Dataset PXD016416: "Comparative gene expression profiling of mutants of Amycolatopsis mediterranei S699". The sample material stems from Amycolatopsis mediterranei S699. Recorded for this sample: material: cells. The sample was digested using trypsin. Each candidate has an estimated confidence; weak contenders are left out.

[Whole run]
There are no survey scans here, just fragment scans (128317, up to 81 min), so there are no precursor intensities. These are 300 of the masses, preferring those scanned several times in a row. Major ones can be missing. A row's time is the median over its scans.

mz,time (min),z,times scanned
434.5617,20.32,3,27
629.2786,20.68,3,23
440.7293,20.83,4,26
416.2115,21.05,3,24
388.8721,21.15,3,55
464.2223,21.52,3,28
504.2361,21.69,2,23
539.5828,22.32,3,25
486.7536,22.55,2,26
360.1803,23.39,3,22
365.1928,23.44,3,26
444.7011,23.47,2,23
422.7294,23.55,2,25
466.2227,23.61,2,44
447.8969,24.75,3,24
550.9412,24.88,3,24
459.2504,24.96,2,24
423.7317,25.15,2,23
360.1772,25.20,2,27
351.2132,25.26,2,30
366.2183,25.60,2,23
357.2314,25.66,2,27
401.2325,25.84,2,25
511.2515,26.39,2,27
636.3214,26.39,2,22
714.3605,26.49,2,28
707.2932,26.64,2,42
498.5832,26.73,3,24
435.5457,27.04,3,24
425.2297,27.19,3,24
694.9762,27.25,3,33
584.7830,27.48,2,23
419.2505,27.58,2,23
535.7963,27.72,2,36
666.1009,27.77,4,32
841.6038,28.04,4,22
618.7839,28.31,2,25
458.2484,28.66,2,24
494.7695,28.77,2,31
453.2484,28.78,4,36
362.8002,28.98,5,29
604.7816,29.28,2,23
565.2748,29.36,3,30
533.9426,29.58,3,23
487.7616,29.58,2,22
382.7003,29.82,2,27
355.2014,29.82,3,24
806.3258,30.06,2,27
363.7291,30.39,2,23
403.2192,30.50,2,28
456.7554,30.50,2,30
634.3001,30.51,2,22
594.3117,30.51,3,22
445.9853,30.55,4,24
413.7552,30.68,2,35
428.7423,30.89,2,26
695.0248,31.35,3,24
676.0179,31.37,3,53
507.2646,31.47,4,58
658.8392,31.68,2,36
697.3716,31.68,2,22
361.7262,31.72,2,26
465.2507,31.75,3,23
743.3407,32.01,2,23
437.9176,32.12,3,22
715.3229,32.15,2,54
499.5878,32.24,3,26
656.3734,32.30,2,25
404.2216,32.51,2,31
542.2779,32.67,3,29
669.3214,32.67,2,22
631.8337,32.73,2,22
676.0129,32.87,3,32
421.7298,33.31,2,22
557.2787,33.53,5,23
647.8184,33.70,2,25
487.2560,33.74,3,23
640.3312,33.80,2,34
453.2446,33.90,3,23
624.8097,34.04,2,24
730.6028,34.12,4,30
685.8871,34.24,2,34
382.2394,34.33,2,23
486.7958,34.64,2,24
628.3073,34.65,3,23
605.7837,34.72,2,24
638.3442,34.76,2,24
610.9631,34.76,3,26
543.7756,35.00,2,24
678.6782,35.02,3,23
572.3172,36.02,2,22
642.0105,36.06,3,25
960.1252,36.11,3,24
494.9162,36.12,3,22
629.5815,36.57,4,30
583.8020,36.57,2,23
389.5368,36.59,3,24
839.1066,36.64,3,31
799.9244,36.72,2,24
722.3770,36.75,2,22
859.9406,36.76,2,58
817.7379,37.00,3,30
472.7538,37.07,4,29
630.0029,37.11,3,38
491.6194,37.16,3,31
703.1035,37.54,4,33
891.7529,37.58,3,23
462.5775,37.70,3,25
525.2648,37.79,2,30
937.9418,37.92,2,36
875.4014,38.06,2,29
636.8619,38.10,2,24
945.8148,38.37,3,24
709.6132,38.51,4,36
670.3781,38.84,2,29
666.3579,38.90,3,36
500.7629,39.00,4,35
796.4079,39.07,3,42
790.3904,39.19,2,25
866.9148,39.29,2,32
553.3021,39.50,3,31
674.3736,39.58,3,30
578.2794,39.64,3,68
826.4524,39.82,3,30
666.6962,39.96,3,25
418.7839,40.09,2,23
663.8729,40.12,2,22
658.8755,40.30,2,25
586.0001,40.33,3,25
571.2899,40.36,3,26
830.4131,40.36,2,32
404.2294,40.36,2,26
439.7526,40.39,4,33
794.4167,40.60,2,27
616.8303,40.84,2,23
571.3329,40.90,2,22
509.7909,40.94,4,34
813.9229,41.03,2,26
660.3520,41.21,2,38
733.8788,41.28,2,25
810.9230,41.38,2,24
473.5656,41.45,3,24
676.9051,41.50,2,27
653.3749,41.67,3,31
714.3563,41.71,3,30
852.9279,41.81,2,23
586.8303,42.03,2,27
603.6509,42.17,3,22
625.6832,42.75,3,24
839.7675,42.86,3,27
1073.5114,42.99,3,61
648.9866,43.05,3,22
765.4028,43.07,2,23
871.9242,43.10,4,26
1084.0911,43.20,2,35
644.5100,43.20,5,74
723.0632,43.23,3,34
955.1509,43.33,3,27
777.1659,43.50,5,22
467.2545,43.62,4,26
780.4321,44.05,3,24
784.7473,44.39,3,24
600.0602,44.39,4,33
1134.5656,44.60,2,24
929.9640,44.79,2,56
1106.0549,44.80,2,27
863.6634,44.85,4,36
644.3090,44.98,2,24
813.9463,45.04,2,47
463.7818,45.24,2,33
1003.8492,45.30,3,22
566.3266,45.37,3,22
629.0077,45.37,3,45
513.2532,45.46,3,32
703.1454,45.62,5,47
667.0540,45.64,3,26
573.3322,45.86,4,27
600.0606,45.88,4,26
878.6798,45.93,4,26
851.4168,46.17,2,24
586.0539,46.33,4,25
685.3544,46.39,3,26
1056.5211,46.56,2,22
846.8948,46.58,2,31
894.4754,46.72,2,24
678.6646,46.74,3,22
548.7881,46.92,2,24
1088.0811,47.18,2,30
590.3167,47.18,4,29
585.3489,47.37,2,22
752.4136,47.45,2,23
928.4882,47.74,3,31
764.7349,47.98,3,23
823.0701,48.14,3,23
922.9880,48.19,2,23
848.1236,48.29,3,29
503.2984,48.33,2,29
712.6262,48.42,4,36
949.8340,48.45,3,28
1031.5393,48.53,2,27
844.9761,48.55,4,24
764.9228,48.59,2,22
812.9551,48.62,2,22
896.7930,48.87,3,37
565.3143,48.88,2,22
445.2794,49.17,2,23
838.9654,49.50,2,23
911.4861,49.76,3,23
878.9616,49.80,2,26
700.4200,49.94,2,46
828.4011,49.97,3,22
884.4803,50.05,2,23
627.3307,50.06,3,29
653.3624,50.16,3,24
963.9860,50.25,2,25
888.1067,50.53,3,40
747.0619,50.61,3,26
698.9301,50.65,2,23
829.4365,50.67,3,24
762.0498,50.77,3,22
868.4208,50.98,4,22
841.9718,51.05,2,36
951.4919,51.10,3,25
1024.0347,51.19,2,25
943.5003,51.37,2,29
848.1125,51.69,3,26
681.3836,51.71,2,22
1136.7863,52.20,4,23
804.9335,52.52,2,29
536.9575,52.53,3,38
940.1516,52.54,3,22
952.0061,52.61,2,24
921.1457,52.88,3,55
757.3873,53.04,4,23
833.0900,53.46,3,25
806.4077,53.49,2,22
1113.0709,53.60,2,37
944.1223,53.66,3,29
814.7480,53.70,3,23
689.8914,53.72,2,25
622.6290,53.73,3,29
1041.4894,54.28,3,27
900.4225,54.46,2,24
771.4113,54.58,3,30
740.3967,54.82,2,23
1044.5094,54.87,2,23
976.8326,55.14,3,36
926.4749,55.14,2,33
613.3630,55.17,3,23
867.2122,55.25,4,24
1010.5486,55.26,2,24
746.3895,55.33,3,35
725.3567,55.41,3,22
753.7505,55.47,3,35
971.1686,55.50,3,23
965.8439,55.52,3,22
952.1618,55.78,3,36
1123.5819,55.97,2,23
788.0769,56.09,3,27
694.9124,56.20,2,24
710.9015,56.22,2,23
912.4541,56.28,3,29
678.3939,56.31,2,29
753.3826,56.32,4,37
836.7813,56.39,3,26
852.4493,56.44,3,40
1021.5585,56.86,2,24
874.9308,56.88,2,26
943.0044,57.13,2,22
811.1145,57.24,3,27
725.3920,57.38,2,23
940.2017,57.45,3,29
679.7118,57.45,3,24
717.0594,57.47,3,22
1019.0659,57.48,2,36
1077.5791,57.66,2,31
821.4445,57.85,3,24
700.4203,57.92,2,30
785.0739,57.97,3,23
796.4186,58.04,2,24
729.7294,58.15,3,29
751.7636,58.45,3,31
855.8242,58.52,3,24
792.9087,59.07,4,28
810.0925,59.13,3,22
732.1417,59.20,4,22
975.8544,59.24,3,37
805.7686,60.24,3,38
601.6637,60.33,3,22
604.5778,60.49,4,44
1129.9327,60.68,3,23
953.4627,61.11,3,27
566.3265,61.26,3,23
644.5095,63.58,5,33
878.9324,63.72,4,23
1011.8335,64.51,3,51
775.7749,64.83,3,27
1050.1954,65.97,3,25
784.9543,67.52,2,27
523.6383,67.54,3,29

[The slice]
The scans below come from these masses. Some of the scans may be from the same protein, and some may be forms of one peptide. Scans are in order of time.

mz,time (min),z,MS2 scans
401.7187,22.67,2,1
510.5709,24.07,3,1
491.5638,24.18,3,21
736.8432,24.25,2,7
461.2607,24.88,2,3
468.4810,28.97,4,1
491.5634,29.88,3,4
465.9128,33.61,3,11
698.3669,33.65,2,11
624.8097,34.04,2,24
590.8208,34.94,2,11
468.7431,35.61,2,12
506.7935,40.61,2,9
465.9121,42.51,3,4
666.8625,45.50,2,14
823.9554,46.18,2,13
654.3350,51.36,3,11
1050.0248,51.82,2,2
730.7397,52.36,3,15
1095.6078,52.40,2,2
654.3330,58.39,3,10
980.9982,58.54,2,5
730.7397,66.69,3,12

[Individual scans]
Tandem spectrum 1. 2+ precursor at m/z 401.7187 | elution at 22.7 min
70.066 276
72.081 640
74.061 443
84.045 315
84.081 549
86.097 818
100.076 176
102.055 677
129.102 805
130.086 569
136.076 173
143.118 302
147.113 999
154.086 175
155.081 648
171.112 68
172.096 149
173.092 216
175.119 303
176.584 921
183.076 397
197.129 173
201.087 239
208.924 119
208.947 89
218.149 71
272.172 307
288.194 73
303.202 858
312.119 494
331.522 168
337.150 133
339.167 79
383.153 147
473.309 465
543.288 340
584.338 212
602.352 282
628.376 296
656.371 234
Match: EAEAVGVK, probability 85%
Protein: Dihydrolipoyl dehydrogenase (RAM_11050, A0A9R0NU49)
Fragment ions: y1 at 147.113, y3 at 303.202, y1-H2O at 129.102, a1 at 102.055, Imm-V at 72.081, y1-NH3 at 130.086, Imm-K-NH3 at 84.081, b3-H2O at 312.119, y5 at 473.309, b2-H2O at 183.076, Imm-E-H2O at 84.045, int(AV-CO) at 143.118, y6 at 602.352, b2 at 201.087, a2 at 173.092, y6-H2O at 584.338, b4-H2O at 383.153, int(AV) at 171.112

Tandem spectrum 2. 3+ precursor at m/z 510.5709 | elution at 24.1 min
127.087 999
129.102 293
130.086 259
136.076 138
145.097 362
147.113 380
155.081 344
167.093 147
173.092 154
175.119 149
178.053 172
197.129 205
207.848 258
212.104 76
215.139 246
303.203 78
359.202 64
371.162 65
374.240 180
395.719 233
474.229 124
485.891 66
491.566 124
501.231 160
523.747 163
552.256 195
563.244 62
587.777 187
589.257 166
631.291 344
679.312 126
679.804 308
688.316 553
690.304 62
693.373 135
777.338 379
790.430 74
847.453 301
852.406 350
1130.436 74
Match: GPNSAGH(cam)GYEEAGVK, probability 70%
Protein: Dihydrolipoyl dehydrogenase (RAM_11050, A0A9R0NU49), if the peptide is right
Fragment ions: a2 at 127.087, y13++ at 688.316, y1 at 147.113, y8 at 852.406, b2 at 155.081, y12++ at 631.291, y13-NH3++ at 679.804, y1-H2O at 129.102, y1-NH3 at 130.086, y10++ at 552.256, y11++ at 587.777, y4 at 374.240, y9++ at 523.747, Imm-Y at 136.076, y13-H2O++ at 679.312, y14+++ at 491.566, y3 at 303.203, int(PN) at 212.104

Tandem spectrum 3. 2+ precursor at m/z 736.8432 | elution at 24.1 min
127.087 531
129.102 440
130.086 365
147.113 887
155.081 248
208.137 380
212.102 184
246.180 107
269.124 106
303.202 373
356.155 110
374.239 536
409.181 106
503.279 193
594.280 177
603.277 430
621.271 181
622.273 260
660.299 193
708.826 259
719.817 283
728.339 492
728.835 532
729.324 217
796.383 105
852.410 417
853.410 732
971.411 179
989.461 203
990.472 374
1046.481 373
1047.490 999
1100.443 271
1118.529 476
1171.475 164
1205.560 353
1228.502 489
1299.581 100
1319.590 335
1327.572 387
Match: GPNSAGHGYEEAGVK, probability 99%
Protein: Dihydrolipoyl dehydrogenase (RAM_11050, A0A9R0NU49)
Fragment ions: y1 at 147.113, y4 at 374.239, a2 at 127.087, y1-H2O at 129.102, y8 at 852.410, y3 at 303.202, y10 at 1046.481, y1-NH3 at 130.086, b2 at 155.081, y9 at 989.461, y5 at 503.279, b7 at 621.271, b4 at 356.155, y2 at 246.180, b5-H2O at 409.181, b3 at 269.124

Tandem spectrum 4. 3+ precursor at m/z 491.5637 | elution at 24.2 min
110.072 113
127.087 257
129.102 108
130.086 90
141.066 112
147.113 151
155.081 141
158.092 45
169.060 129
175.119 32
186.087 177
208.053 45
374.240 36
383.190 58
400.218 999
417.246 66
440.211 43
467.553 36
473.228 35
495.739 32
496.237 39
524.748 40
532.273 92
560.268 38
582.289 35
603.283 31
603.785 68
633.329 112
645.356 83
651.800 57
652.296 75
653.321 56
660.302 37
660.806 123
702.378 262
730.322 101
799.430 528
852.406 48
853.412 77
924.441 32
The same neutral mass as scan 3, at another charge and at about the same time. The peaks in common include scan 3's b2, y1, y4 and y8.
Match: GPNSAGHGYEEAGVK, probability 90%
Protein: Dihydrolipoyl dehydrogenase (RAM_11050, A0A9R0NU49)
Fragment ions: a2 at 127.087, y1 at 147.113, b2 at 155.081, Imm-H at 110.072, y1-H2O at 129.102, y1-NH3 at 130.086, y8 at 852.406, y4 at 374.240

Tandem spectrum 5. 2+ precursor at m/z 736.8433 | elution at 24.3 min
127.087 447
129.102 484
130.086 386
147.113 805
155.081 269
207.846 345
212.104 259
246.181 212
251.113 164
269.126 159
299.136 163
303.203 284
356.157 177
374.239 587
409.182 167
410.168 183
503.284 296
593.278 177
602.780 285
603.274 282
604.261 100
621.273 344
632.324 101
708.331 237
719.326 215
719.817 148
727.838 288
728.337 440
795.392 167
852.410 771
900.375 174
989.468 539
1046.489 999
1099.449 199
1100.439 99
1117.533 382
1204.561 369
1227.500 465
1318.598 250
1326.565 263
Same precursor as scan 3 and at about the same time. The peaks in common include scan 3's y1, y2, y3, y4, y5, y8, y9 and y10.
Match: GPNSAGHGYEEAGVK, probability 99%
Protein: Dihydrolipoyl dehydrogenase (RAM_11050, A0A9R0NU49)
Fragment ions: y10 at 1046.489, y1 at 147.113, y8 at 852.410, y4 at 374.239, y9 at 989.468, y1-H2O at 129.102, b13 at 1227.500, a2 at 127.087, precursor-NH3++ at 728.337, y1-NH3 at 130.086, y11 at 1117.533, y12 at 1204.561, b7 at 621.273, y5 at 503.284, precursor-H2O++ at 727.838, y12++ at 602.780, y3 at 303.203, b2 at 155.081, b14 at 1326.565, int(PN) at 212.104, y13 at 1318.598, y14++ at 708.331, y2 at 246.181, b11 at 1099.449, b5-NH3 at 410.168, b4 at 356.157, a7 at 593.278, y7 at 795.392, b5-H2O at 409.182, b3-H2O at 251.113, int(PNS) at 299.136, b3 at 269.126, y6 at 632.324

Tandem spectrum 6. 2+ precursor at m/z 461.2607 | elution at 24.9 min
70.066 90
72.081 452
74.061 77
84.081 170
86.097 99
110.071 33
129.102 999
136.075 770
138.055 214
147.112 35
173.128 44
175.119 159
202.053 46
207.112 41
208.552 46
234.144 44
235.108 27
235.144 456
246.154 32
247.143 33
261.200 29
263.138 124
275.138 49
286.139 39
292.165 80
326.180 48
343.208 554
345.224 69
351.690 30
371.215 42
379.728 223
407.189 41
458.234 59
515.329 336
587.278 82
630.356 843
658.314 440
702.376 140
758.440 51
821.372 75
Match: YKDGIVAR, probability 99%
Protein: Dihydrolipoyl dehydrogenase (RAM_11050, A0A9R0NU49)
Fragment ions: y6 at 630.356, Imm-Y at 136.075, Imm-V at 72.081, y5 at 515.329, y7++ at 379.728, Imm-K-NH3 at 84.081, y1 at 175.119, Imm-L/I at 86.097, b2 at 292.165, y3 at 345.224, b2-NH3 at 275.138, y7-NH3++ at 371.215, b3 at 407.189, int(DGI) at 286.139, y2 at 246.154
Probably co-isolated: VYAEDPAR [z=2] - b2 at 263.138, y3 at 343.208, y4 at 458.234, y5 at 587.278, y6 at 658.314, y7 at 821.372

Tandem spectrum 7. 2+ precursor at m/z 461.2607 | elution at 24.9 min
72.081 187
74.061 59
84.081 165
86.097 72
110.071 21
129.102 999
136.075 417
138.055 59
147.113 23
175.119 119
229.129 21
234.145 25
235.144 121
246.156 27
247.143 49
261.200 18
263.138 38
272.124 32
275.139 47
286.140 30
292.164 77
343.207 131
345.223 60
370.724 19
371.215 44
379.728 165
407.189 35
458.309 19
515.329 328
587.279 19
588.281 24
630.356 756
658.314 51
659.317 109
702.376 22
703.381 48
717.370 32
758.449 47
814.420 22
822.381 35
Same precursor as scan 6 and at about the same time. The peaks in common include scan 6's b2, b3, y1, y2, y3, y5, y6 and y7++.
Match: YKDGIVAR, probability 99%
Protein: Dihydrolipoyl dehydrogenase (RAM_11050, A0A9R0NU49)
Fragment ions: y6 at 630.356, Imm-Y at 136.075, y5 at 515.329, Imm-V at 72.081, Imm-K-NH3 at 84.081, y7++ at 379.728, y1 at 175.119, b2 at 292.164, Imm-L/I at 86.097, y3 at 345.223, b2-NH3 at 275.139, y7 at 758.449, y7-NH3++ at 371.215, b3 at 407.189, int(DGI) at 286.140, y2 at 246.156, y2-NH3 at 229.129, y7-H2O++ at 370.724, y4 at 458.309

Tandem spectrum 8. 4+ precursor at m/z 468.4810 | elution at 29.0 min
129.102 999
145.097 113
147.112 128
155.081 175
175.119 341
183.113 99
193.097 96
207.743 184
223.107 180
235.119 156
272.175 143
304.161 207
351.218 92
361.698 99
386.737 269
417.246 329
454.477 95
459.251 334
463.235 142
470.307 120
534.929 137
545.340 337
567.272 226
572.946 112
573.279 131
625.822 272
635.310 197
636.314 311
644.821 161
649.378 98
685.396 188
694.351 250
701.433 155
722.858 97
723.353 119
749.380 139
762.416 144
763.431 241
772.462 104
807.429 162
Relative to scan 5, this peptide measures about 398.22 Da heavier. Shared peaks include scan 5's b2. Shifted by that mass: scan 5's y1 to 545.340 (y4 here), y3 to 701.433 (y6 here), y4 to 772.462 (y7 here).
Match: GPNSAGHGYEEAGVKIER, probability 99%
Protein: Dihydrolipoyl dehydrogenase (RAM_11050, A0A9R0NU49)
Fragment ions: y1 at 175.119, y4 at 545.340, y3 at 417.246, y11++ at 625.822, y7++ at 386.737, y12++ at 694.351, y2 at 304.161, b2 at 155.081, y6 at 701.433, y12+++ at 463.235, y14-H2O++ at 749.380, y15+++ at 534.929, y16+++ iso1 at 573.279, y16+++ at 572.946, y7 at 772.462, y13++ at 722.858, y6++ at 351.218

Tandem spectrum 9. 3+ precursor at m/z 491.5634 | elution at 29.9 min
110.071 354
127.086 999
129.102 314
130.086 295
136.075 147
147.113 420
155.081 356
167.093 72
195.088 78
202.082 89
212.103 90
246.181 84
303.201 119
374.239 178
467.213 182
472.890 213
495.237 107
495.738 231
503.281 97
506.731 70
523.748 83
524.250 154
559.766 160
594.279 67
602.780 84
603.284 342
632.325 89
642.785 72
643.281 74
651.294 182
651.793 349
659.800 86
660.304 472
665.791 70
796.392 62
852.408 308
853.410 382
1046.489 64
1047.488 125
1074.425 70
The same precursor as scan 4, but 6 min later. Shared peaks include scan 4's b2, y1, y4 and y8.
Match: GPNSAGHGYEEAGVK, probability 99%
Protein: Dihydrolipoyl dehydrogenase (RAM_11050, A0A9R0NU49)
Fragment ions: a2 at 127.086, y1 at 147.113, b2 at 155.081, Imm-H at 110.071, y1-H2O at 129.102, y8 at 852.408, y1-NH3 at 130.086, y13-NH3++ at 651.294, y4 at 374.239, Imm-Y at 136.075, y3 at 303.201, y9++ at 495.237, y5 at 503.281, int(PN) at 212.103, y6 at 632.325, int(NS) at 202.082, y13++ at 659.800, y12++ at 602.780, y2 at 246.181, y10++ at 523.748, int(GH) at 195.088, int(GH-CO) at 167.093, y10 at 1046.489

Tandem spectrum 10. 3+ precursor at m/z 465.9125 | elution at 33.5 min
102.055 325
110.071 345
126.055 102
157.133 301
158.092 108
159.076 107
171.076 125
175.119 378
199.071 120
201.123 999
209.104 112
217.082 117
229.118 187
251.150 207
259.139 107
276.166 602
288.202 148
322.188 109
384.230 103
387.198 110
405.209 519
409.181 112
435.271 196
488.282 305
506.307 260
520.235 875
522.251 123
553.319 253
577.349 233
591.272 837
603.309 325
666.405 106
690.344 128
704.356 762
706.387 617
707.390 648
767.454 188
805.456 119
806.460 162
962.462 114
Match: ALLHAAEVADETR, probability 98%
Protein: Dihydrolipoyl dehydrogenase (RAM_11050, A0A9R0NU49)
Fragment ions: int(EV-CO) at 201.123, y4 at 520.235, y5 at 591.272, b7 at 706.387, y2 at 276.166, y3 at 405.209, y1 at 175.119, Imm-H at 110.071, Imm-E at 102.055, a2 at 157.133, b5 at 506.307, b6 at 577.349, int(LH) at 251.150, b4 at 435.271, int(EV) at 229.118, y6 at 690.344, b8 at 805.456, int(HAAE) at 409.181, int(HA) at 209.104, y3-H2O at 387.198, int(LHA) at 322.188, y1-NH3 at 158.092, y2-NH3 at 259.139

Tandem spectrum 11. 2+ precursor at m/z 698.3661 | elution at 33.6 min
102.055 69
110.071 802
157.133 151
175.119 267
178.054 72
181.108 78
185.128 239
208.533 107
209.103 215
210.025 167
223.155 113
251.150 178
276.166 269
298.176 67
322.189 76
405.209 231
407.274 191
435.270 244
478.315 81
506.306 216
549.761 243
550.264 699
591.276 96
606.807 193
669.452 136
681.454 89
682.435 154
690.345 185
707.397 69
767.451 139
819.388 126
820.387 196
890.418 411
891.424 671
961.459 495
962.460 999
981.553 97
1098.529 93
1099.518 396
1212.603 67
The same neutral mass as scan 10, at another charge and at about the same time. Shared peaks include that scan's b4, b5, y1, y2, y3, y5 and y6.
Match: ALLHAAEVADETR, probability 99%
Protein: Dihydrolipoyl dehydrogenase (RAM_11050, A0A9R0NU49)
Fragment ions: Imm-H at 110.071, y9 at 961.459, y8 at 890.418, y2 at 276.166, y1 at 175.119, b4 at 435.270, y10++ at 549.761, b2 at 185.128, y3 at 405.209, b5 at 506.306, int(HA) at 209.103, a4 at 407.274, y6 at 690.345, int(LH) at 251.150, a2 at 157.133, y7 at 819.388, int(LH-CO) at 223.155, y5 at 591.276, y10 at 1098.529, a5 at 478.315, int(HA-CO) at 181.108, int(LHA) at 322.189, Imm-E at 102.055

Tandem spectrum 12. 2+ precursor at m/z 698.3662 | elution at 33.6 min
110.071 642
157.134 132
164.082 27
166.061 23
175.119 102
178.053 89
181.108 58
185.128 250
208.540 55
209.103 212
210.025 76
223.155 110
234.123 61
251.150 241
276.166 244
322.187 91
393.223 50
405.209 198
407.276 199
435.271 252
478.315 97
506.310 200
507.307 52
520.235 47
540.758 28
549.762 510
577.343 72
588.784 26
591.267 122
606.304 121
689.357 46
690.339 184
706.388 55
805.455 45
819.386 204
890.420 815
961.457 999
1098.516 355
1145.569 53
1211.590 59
Same precursor as scan 11 and at about the same time. The peaks in common include that scan's y3, y5, y6, y7, y8, y9, y10 and y10++.
Match: ALLHAAEVADETR, probability 99%
Protein: Dihydrolipoyl dehydrogenase (RAM_11050, A0A9R0NU49)
Fragment ions: y9 at 961.457, y8 at 890.420, Imm-H at 110.071, y10++ at 549.762, y10 at 1098.516, b4 at 435.271, b2 at 185.128, y2 at 276.166, int(LH) at 251.150, int(HA) at 209.103, y7 at 819.386, b5 at 506.310, a4 at 407.276, y3 at 405.209, y6 at 690.339, a2 at 157.134, y5 at 591.267, y11++ at 606.304, int(LH-CO) at 223.155, y1 at 175.119, a5 at 478.315, int(LHA) at 322.187, b6 at 577.343, y11 at 1211.590, int(HA-CO) at 181.108, b7 at 706.388, int(LHAA) at 393.223, y4 at 520.235, precursor-H2O++ at 689.357, b8 at 805.455, y10-H2O++ at 540.758

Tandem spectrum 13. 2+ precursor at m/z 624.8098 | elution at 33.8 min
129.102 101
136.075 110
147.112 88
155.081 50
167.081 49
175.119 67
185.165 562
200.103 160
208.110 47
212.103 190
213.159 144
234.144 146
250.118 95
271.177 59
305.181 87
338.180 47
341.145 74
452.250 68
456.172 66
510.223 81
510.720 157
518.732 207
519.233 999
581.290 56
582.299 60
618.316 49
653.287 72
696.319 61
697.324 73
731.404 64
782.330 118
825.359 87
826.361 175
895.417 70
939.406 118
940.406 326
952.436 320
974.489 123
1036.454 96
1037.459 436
Match: LVPNEDEFASK, probability 99%
Protein: Dihydrolipoyl dehydrogenase (RAM_11050, A0A9R0NU49)
Fragment ions: a2 at 185.165, y9++ at 518.732, y2 at 234.144, b2 at 213.159, y8 at 939.406, y1-H2O at 129.102, y9 at 1036.454, y1 at 147.112, y7 at 825.359, y3 at 305.181, y9-NH3++ at 510.223, int(PNE) at 341.145, y4 at 452.250, int(PNED) at 456.172, y6 at 696.319, y5 at 581.290

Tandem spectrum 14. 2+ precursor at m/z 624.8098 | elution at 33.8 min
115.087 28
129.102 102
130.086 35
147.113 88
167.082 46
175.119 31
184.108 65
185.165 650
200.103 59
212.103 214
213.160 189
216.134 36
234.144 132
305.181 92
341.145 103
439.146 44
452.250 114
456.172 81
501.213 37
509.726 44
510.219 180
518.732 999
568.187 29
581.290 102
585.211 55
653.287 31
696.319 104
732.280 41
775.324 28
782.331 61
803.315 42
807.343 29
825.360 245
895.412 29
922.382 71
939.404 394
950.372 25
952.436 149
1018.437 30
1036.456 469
The same precursor as scan 13 and at about the same time. Recurring here: scan 13's y3, y4, y5, y6, y7, y8, y9 and y9++.
Match: LVPNEDEFASK, probability 99%
Protein: Dihydrolipoyl dehydrogenase (RAM_11050, A0A9R0NU49)
Fragment ions: y9++ at 518.732, a2 at 185.165, y9 at 1036.456, y8 at 939.404, y7 at 825.360, int(PN) at 212.103, b2 at 213.160, y9-NH3++ at 510.219, y2 at 234.144, y4 at 452.250, y6 at 696.319, int(PNE) at 341.145, y5 at 581.290, y1-H2O at 129.102, y3 at 305.181, y1 at 147.113, int(PNED) at 456.172, y8-NH3 at 922.382, int(PN-CO) at 184.108, int(PNEDE) at 585.211, y9-H2O++ at 509.726, int(PNEDEF) at 732.280, y2-H2O at 216.134, y1-NH3 at 130.086, y9-H2O at 1018.437, y7-H2O at 807.343

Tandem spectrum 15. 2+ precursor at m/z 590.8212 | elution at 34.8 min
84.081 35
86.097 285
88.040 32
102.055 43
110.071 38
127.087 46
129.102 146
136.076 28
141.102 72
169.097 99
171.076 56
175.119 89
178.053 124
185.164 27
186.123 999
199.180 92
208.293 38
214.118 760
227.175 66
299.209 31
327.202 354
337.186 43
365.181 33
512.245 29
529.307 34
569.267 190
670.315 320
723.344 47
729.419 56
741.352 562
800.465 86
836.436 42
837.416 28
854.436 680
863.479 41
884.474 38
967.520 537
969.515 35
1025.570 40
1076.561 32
Match: NVILATGSYSR, probability 99%
Protein: Dihydrolipoyl dehydrogenase (RAM_11050, A0A9R0NU49)
Fragment ions: a2 at 186.123, b2 at 214.118, y8 at 854.436, y7 at 741.352, y9 at 967.520, b3 at 327.202, y6 at 670.315, Imm-L/I at 86.097, y5 at 569.267, int(IL-CO) at 199.180, y1 at 175.119, int(IL) at 227.175, y7-H2O at 723.344, a3 at 299.209, y4 at 512.245, y8-NH3 at 837.416, Imm-Y at 136.076

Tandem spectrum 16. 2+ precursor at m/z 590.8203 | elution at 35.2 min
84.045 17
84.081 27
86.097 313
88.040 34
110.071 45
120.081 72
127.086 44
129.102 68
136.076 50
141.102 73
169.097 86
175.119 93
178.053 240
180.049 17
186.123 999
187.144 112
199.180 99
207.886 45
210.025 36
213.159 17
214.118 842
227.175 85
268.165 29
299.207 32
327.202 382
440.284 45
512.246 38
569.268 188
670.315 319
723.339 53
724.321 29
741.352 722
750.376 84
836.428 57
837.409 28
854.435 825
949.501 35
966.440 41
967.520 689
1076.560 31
The same precursor as scan 15 and at about the same time. Shared peaks include scan 15's b3, y1, y4, y5, y6, y7, y8 and y9.
Match: NVILATGSYSR, probability 99%
Protein: Dihydrolipoyl dehydrogenase (RAM_11050, A0A9R0NU49)
Fragment ions: a2 at 186.123, b2 at 214.118, y8 at 854.435, y7 at 741.352, y9 at 967.520, b3 at 327.202, y6 at 670.315, Imm-L/I at 86.097, y5 at 569.268, int(IL-CO) at 199.180, y1 at 175.119, int(IL) at 227.175, y8-H2O at 836.428, y7-H2O at 723.339, Imm-Y at 136.076, b4 at 440.284, y4 at 512.246, y9-H2O at 949.501, a3 at 299.207, y7-NH3 at 724.321, y8-NH3 at 837.409, int(VI) at 213.159

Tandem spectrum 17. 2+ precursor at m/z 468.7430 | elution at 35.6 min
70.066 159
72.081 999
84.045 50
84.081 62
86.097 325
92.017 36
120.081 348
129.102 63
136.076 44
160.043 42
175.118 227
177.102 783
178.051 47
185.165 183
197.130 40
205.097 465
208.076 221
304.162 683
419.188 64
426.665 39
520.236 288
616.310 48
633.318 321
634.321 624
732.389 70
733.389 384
Match: GFVLTDER, probability 99%
Protein: Dihydrolipoyl dehydrogenase (RAM_11050, A0A9R0NU49)
Fragment ions: Imm-V at 72.081, a2 at 177.102, b3 at 304.162, b2 at 205.097, Imm-F at 120.081, Imm-L/I at 86.097, b6 at 633.318, y4 at 520.236, y1 at 175.118, y6 at 732.389, y3 at 419.188, Imm-E-H2O at 84.045

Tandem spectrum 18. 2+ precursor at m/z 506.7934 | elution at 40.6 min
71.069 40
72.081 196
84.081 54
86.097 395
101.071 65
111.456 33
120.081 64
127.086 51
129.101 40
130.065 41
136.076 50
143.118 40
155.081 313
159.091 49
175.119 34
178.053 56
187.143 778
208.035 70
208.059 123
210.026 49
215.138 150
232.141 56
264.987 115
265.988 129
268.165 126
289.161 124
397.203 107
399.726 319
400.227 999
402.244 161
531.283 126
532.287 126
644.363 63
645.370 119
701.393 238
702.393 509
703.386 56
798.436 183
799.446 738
Match: TLPGLELGGR, probability 99%
Protein: Dihydrolipoyl dehydrogenase (RAM_11050, A0A9R0NU49)
Fragment ions: a2 at 187.143, Imm-L/I at 86.097, y8++ at 399.726, y7 at 701.393, y8 at 798.436, y4 at 402.244, b2 at 215.138, int(LPG) at 268.165, y5 at 531.283, y3 at 289.161, int(PGLE) at 397.203, y6 at 644.363, y2 at 232.141, y1 at 175.119

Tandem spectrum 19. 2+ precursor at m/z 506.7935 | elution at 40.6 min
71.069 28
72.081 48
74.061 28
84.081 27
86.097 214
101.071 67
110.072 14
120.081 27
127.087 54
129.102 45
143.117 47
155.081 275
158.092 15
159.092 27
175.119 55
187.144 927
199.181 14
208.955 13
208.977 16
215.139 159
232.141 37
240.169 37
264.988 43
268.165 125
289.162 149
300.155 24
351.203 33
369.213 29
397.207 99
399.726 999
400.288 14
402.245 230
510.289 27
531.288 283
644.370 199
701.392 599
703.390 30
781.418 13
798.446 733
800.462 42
The same precursor as scan 18 and at about the same time. Shared peaks include that scan's y2, y3, y4, y5, y6, y7, y8 and y8++.
Match: TLPGLELGGR, probability 99%
Protein: Dihydrolipoyl dehydrogenase (RAM_11050, A0A9R0NU49)
Fragment ions: y8++ at 399.726, a2 at 187.144, y8 at 798.446, y7 at 701.392, y5 at 531.288, int(PG) at 155.081, y4 at 402.245, Imm-L/I at 86.097, y6 at 644.370, b2 at 215.139, y3 at 289.162, int(LPG) at 268.165, int(PGLE) at 397.207, y1 at 175.119, int(PG-CO) at 127.087, y2 at 232.141, y7++ at 351.203, b4 at 369.213, a1 at 74.061, int(PGLEL) at 510.289, int(GLE) at 300.155, y1-NH3 at 158.092, y8-NH3 at 781.418

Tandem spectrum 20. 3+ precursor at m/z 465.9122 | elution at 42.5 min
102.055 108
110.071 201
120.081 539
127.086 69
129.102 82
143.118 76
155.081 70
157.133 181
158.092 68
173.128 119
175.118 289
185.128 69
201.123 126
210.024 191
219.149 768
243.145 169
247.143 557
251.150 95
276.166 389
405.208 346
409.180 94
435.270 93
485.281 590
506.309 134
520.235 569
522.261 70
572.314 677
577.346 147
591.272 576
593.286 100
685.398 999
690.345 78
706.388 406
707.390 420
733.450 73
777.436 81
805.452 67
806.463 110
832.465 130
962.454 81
The same precursor as scan 10, but 9 min later. Recurring here: that scan's b7, b8, y1, y2, y3, y4, y5 and y6.
Match: ALLHAAEVADETR, probability 99%
Protein: Dihydrolipoyl dehydrogenase (RAM_11050, A0A9R0NU49)
Fragment ions: y5 at 591.272, y4 at 520.235, b7 at 706.388, y2 at 276.166, y3 at 405.208, y1 at 175.118, Imm-H at 110.071, a2 at 157.133, b6 at 577.346, b5 at 506.309, Imm-E at 102.055, int(HAAE) at 409.180, b4 at 435.270, y6 at 690.345, b2 at 185.128, y1-NH3 at 158.092, b8 at 805.452

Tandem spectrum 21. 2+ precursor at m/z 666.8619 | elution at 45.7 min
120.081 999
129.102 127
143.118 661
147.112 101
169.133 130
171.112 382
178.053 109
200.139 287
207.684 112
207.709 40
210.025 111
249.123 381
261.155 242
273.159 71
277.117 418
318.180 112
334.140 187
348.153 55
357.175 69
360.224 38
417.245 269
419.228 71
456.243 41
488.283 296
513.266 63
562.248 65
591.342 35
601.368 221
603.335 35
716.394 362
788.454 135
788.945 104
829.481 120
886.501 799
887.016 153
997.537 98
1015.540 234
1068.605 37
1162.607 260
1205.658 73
Match: AVFEGIDIAGVNK, probability 99%
Protein: Dihydrolipoyl dehydrogenase (RAM_11050, A0A9R0NU49)
Fragment ions: Imm-F at 120.081, y9 at 886.501, a2 at 143.118, int(FE) at 277.117, b2 at 171.112, int(FE-CO) at 249.123, y7 at 716.394, y5 at 488.283, y4 at 417.245, y11 at 1162.607, y2 at 261.155, y10 at 1015.540, y6 at 601.368, int(FEG) at 334.140, y1-H2O at 129.102, y8 at 829.481, b3 at 318.180, y1 at 147.112, y10-H2O at 997.537, int(DIAG) at 357.175, y3 at 360.224

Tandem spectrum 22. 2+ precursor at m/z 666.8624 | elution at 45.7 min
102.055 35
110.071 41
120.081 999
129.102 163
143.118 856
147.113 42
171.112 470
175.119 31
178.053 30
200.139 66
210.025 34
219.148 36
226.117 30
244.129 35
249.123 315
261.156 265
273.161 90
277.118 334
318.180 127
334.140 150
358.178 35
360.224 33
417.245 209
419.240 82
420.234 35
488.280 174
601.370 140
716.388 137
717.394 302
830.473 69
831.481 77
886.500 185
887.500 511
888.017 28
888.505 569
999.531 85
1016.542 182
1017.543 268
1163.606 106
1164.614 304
Same precursor as scan 21 and at about the same time. The peaks in common include that scan's y1, y2, y3, y4, y5, y6, y7 and y9.
Match: AVFEGIDIAGVNK, probability 99%
Protein: Dihydrolipoyl dehydrogenase (RAM_11050, A0A9R0NU49)
Fragment ions: Imm-F at 120.081, a2 at 143.118, b2 at 171.112, int(FE) at 277.118, int(FE-CO) at 249.123, y2 at 261.156, y4 at 417.245, y9 at 886.500, y5 at 488.280, y1-H2O at 129.102, int(FEG) at 334.140, y6 at 601.370, y7 at 716.388, b3 at 318.180, y1 at 147.113, Imm-E at 102.055, y2-NH3 at 244.129, y3 at 360.224

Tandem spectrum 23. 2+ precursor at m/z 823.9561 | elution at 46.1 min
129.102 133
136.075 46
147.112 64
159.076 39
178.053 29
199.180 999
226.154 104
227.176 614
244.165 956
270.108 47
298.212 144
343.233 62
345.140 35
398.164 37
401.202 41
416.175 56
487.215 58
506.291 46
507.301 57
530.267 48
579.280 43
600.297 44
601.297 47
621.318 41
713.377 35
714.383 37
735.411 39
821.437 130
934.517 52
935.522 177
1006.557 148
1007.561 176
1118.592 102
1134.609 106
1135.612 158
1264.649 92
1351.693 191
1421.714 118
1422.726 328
Match: IIASEQALSLDYVPK, probability 99%
Protein: Dihydrolipoyl dehydrogenase (RAM_11050, A0A9R0NU49)
Fragment ions: a2 at 199.180, y2 at 244.165, b2 at 227.176, b3 at 298.212, y1-H2O at 129.102, y7 at 821.437, y2-H2O at 226.154, y1 at 147.112, y3 at 343.233, int(ASEQ) at 416.175, y8 at 934.517, Imm-Y at 136.075, y4 at 506.291, y5 at 621.318, int(IASE) at 401.202, int(AS) at 159.076, b7 at 713.377, int(SEQ) at 345.140

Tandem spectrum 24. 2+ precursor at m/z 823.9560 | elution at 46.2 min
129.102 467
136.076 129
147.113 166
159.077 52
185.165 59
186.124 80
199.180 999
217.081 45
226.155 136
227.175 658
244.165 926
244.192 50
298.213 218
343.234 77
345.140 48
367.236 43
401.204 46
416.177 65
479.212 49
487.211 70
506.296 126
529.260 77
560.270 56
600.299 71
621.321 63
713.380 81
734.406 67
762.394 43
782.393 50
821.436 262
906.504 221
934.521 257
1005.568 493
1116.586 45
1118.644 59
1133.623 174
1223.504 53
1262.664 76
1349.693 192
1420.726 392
Same precursor as scan 23 and at about the same time. Shared peaks include scan 23's b7, y1, y2, y3, y4, y5, y7 and y8.
Match: IIASEQALSLDYVPK, probability 99%
Protein: Dihydrolipoyl dehydrogenase (RAM_11050, A0A9R0NU49)
Fragment ions: a2 at 199.180, y2 at 244.165, b2 at 227.175, y9 at 1005.568, y1-H2O at 129.102, y13 at 1420.726, y7 at 821.436, y8 at 934.521, b3 at 298.213, y12 at 1349.693, y10 at 1133.623, y1 at 147.113, y2-H2O at 226.155, Imm-Y at 136.076, y4 at 506.296, b7 at 713.380, y3 at 343.234, y11 at 1262.664, y6 at 734.406, int(ASEQ) at 416.177, y5 at 621.321, int(AS) at 159.077, int(SLDY) at 479.212, int(SEQ) at 345.140, int(IASE) at 401.204, y10-NH3 at 1116.586, int(SE) at 217.081, b4-H2O at 367.236

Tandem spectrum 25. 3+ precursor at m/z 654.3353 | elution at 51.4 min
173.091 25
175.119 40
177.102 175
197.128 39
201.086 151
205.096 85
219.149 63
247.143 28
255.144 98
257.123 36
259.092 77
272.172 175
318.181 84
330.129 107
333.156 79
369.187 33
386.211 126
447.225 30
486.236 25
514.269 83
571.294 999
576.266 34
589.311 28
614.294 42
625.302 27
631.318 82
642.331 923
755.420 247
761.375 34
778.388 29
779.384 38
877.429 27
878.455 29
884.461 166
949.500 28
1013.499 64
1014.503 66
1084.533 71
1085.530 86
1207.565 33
Match: GFQQGIFVAEEIAGQNPR, probability 99%
Protein: Dihydrolipoyl dehydrogenase (RAM_11050, A0A9R0NU49)
Fragment ions: y5 at 571.294, y6 at 642.331, y7 at 755.420, a2 at 177.102, y2 at 272.172, y8 at 884.461, int(AE) at 201.086, y3 at 386.211, int(AEE) at 330.129, y2-NH3 at 255.144, y10 iso1 at 1085.530, b2 at 205.096, int(GIF) at 318.181, y4 at 514.269, b6 at 631.318, b3 at 333.156, int(EE) at 259.092, y10 at 1084.533, y9 iso1 at 1014.503, y9 at 1013.499, int(FV-CO) at 219.149, b6-NH3 at 614.294, y1 at 175.119, int(QQ) at 257.123, y3-NH3 at 369.187, int(FVAE) at 447.225, b7 at 778.388, int(FV) at 247.143, y6-NH3 at 625.302, int(AE-CO) at 173.091

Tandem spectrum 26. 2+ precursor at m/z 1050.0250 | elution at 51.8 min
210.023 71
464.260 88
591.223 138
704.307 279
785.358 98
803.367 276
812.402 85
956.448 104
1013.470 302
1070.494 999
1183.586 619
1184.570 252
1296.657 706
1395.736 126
Match: TDTSADLVILGGGSGGYAAAFR, probability 90%
Protein: Dihydrolipoyl dehydrogenase (RAM_11050, A0A9R0NU49)
Fragment ions: y12 at 1070.494, y14 at 1296.657, y13 at 1183.586, y11 at 1013.470, b7 at 704.307, b8 at 803.367, b6 at 591.223, y15 at 1395.736, y10 at 956.448, b8-H2O at 785.358, y4 at 464.260, y8 at 812.402

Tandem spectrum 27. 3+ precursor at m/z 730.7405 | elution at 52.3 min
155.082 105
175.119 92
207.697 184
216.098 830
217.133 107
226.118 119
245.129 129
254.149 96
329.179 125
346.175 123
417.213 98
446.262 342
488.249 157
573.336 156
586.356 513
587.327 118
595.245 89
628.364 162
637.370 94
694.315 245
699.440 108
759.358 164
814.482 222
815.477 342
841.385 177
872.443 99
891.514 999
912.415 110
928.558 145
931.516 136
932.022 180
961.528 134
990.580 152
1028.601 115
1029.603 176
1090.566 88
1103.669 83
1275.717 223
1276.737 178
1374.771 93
Match: TNLPGVYAVGDIVPGLQLAHR, probability 90%
Protein: Dihydrolipoyl dehydrogenase (RAM_11050, A0A9R0NU49)
Fragment ions: y8 at 891.514, b2 at 216.098, y8++ at 446.262, y12 at 1275.717, y18++ iso1 at 932.022, int(PGVYA) at 488.249, y9 at 990.580, y18++ at 931.516, b3 at 329.179, int(PGVY) at 417.213, int(PGV) at 254.149, y13 at 1374.771, y1 at 175.119, y10 at 1103.669
Probably co-isolated: DAGHDVVFATSEDFLPQLTK [z=3] - y5 at 586.356, b6 at 595.245, b7 at 694.315, y6 at 699.440, b8 at 841.385, b9 at 912.415, y8 at 961.528

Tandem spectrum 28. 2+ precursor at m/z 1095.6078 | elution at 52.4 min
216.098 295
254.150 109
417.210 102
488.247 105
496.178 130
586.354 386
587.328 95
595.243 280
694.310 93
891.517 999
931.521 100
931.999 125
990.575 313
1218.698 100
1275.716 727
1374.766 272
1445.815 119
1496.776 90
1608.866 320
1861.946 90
Same neutral mass as scan 27, in a different charge state and at about the same time. Recurring here: that scan's b2, y8, y9, y12, y13 and y18++.
Match: TNLPGVYAVGDIVPGLQLAHR, probability 90%
Protein: Dihydrolipoyl dehydrogenase (RAM_11050, A0A9R0NU49)
Fragment ions: y8 at 891.517, y12 at 1275.716, y15 at 1608.866, y9 at 990.575, b2 at 216.098, y13 at 1374.766, y14 at 1445.815, int(PGV) at 254.150, int(PGVYA) at 488.247, int(PGVY) at 417.210, y11 at 1218.698, y18++ at 931.521

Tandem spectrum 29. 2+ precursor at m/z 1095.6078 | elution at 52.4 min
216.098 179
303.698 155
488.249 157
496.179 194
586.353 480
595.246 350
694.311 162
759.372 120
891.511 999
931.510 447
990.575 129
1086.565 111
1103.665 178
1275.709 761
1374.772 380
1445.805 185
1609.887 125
Same precursor as scan 28 and at about the same time. Recurring here: scan 28's b2, y8, y9, y12, y13, y14 and y18++.
Match: TNLPGVYAVGDIVPGLQLAHR, probability 90%
Protein: Dihydrolipoyl dehydrogenase (RAM_11050, A0A9R0NU49)
Fragment ions: y8 at 891.511, y12 at 1275.709, y18++ at 931.510, y13 at 1374.772, y14 at 1445.805, b2 at 216.098, y10 at 1103.665, int(PGVYA) at 488.249, y9 at 990.575

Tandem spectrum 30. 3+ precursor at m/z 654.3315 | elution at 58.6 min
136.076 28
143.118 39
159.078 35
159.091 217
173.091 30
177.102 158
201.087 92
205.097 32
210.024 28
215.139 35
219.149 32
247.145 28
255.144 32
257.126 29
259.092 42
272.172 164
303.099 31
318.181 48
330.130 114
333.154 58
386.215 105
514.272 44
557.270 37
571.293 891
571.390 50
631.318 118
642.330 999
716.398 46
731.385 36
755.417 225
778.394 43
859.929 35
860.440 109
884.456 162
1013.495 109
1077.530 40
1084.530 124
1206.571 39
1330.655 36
Same precursor as scan 25, but 7 min later. The peaks in common include that scan's y3, y4, y5, y6, y7, y8, y9 and y10.
Match: GFQQGIFVAEEIAGQNPR, probability 99%
Protein: Dihydrolipoyl dehydrogenase (RAM_11050, A0A9R0NU49)
Fragment ions: y6 at 642.330, y5 at 571.293, y7 at 755.417, y2 at 272.172, y8 at 884.456, a2 at 177.102, y10 at 1084.530, b6 at 631.318, int(AEE) at 330.130, y9 at 1013.495, b8-NH3 at 860.440, y3 at 386.215, int(AE) at 201.087, b3 at 333.154, int(GIF) at 318.181, y4 at 514.272, b7 at 778.394, int(EE) at 259.092, b10 at 1077.530, b11 at 1206.571, y12 at 1330.655, int(FV-CO) at 219.149, y2-NH3 at 255.144, b2 at 205.097, int(AE-CO) at 173.091, int(QQ) at 257.126, int(FV) at 247.145

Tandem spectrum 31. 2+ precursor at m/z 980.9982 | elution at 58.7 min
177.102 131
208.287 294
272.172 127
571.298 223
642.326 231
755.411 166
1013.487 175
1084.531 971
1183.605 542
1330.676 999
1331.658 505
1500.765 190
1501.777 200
The same neutral mass as scan 25, in a different charge state, but 7 min later. Shared peaks include scan 25's y2, y5, y6, y7, y9 and y10.
Match: GFQQGIFVAEEIAGQNPR, probability 99%
Protein: Dihydrolipoyl dehydrogenase (RAM_11050, A0A9R0NU49)
Fragment ions: y12 at 1330.676, y10 at 1084.531, y11 at 1183.605, y6 at 642.326, y5 at 571.298, y14 iso1 at 1501.777, y14 at 1500.765, y9 at 1013.487, y7 at 755.411, a2 at 177.102, y2 at 272.172

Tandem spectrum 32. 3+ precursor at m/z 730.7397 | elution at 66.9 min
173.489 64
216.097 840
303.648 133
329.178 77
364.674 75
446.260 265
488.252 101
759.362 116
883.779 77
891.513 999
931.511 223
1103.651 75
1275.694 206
Same precursor as scan 27, but 15 min later. Shared peaks include that scan's b2, b3, y8, y8++, y10, y12 and y18++.
Match: TNLPGVYAVGDIVPGLQLAHR, probability 90%
Protein: Dihydrolipoyl dehydrogenase (RAM_11050, A0A9R0NU49)
Fragment ions: y8 at 891.513, b2 at 216.097, y8++ at 446.260, y18++ at 931.511, y12 at 1275.694, b3 at 329.178, y10 at 1103.651

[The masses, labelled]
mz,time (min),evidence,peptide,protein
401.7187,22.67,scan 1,EAEAVGVK,Dihydrolipoyl dehydrogenase (A0A9R0NU49)
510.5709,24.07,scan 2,GPNSAGH(cam)GYEEAGVK (uncertain),"Dihydrolipoyl dehydrogenase (A0A9R0NU49), if the peptide is right"
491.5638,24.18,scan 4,GPNSAGHGYEEAGVK,Dihydrolipoyl dehydrogenase (A0A9R0NU49)
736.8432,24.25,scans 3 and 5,GPNSAGHGYEEAGVK,Dihydrolipoyl dehydrogenase (A0A9R0NU49)
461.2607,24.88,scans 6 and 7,YKDGIVAR,Dihydrolipoyl dehydrogenase (A0A9R0NU49)
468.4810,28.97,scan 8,GPNSAGHGYEEAGVKIER,Dihydrolipoyl dehydrogenase (A0A9R0NU49)
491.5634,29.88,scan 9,GPNSAGHGYEEAGVK,Dihydrolipoyl dehydrogenase (A0A9R0NU49)
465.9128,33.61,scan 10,ALLHAAEVADETR,Dihydrolipoyl dehydrogenase (A0A9R0NU49)
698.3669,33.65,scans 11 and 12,ALLHAAEVADETR,Dihydrolipoyl dehydrogenase (A0A9R0NU49)
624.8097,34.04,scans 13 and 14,LVPNEDEFASK,Dihydrolipoyl dehydrogenase (A0A9R0NU49)
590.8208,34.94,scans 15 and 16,NVILATGSYSR,Dihydrolipoyl dehydrogenase (A0A9R0NU49)
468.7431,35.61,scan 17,GFVLTDER,Dihydrolipoyl dehydrogenase (A0A9R0NU49)
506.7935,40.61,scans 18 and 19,TLPGLELGGR,Dihydrolipoyl dehydrogenase (A0A9R0NU49)
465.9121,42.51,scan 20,ALLHAAEVADETR,Dihydrolipoyl dehydrogenase (A0A9R0NU49)
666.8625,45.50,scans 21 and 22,AVFEGIDIAGVNK,Dihydrolipoyl dehydrogenase (A0A9R0NU49)
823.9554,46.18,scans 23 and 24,IIASEQALSLDYVPK,Dihydrolipoyl dehydrogenase (A0A9R0NU49)
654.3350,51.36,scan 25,GFQQGIFVAEEIAGQNPR,Dihydrolipoyl dehydrogenase (A0A9R0NU49)
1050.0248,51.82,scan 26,TDTSADLVILGGGSGGYAAAFR,Dihydrolipoyl dehydrogenase (A0A9R0NU49)
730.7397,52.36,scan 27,TNLPGVYAVGDIVPGLQLAHR,Dihydrolipoyl dehydrogenase (A0A9R0NU49)
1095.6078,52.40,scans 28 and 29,TNLPGVYAVGDIVPGLQLAHR,Dihydrolipoyl dehydrogenase (A0A9R0NU49)
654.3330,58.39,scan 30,GFQQGIFVAEEIAGQNPR,Dihydrolipoyl dehydrogenase (A0A9R0NU49)
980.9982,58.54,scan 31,GFQQGIFVAEEIAGQNPR,Dihydrolipoyl dehydrogenase (A0A9R0NU49)
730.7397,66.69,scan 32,TNLPGVYAVGDIVPGLQLAHR,Dihydrolipoyl dehydrogenase (A0A9R0NU49)

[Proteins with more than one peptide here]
- Scans 1, 3, 4, 5, 6, 7, 8, 9, 10, 11, 12, 13, 14, 15, 16, 17, 18, 19, 20, 21, 22, 23, 24, 25, 26, 27, 28, 29, 30, 31 and 32: 14 peptides of Dihydrolipoyl dehydrogenase (RAM_11050, A0A9R0NU49). These scans cover residues 2-23, 53-94, 134-169, 203-213, 264-289 and 292-330 of its 457 residues. Scan 2 may belong here too.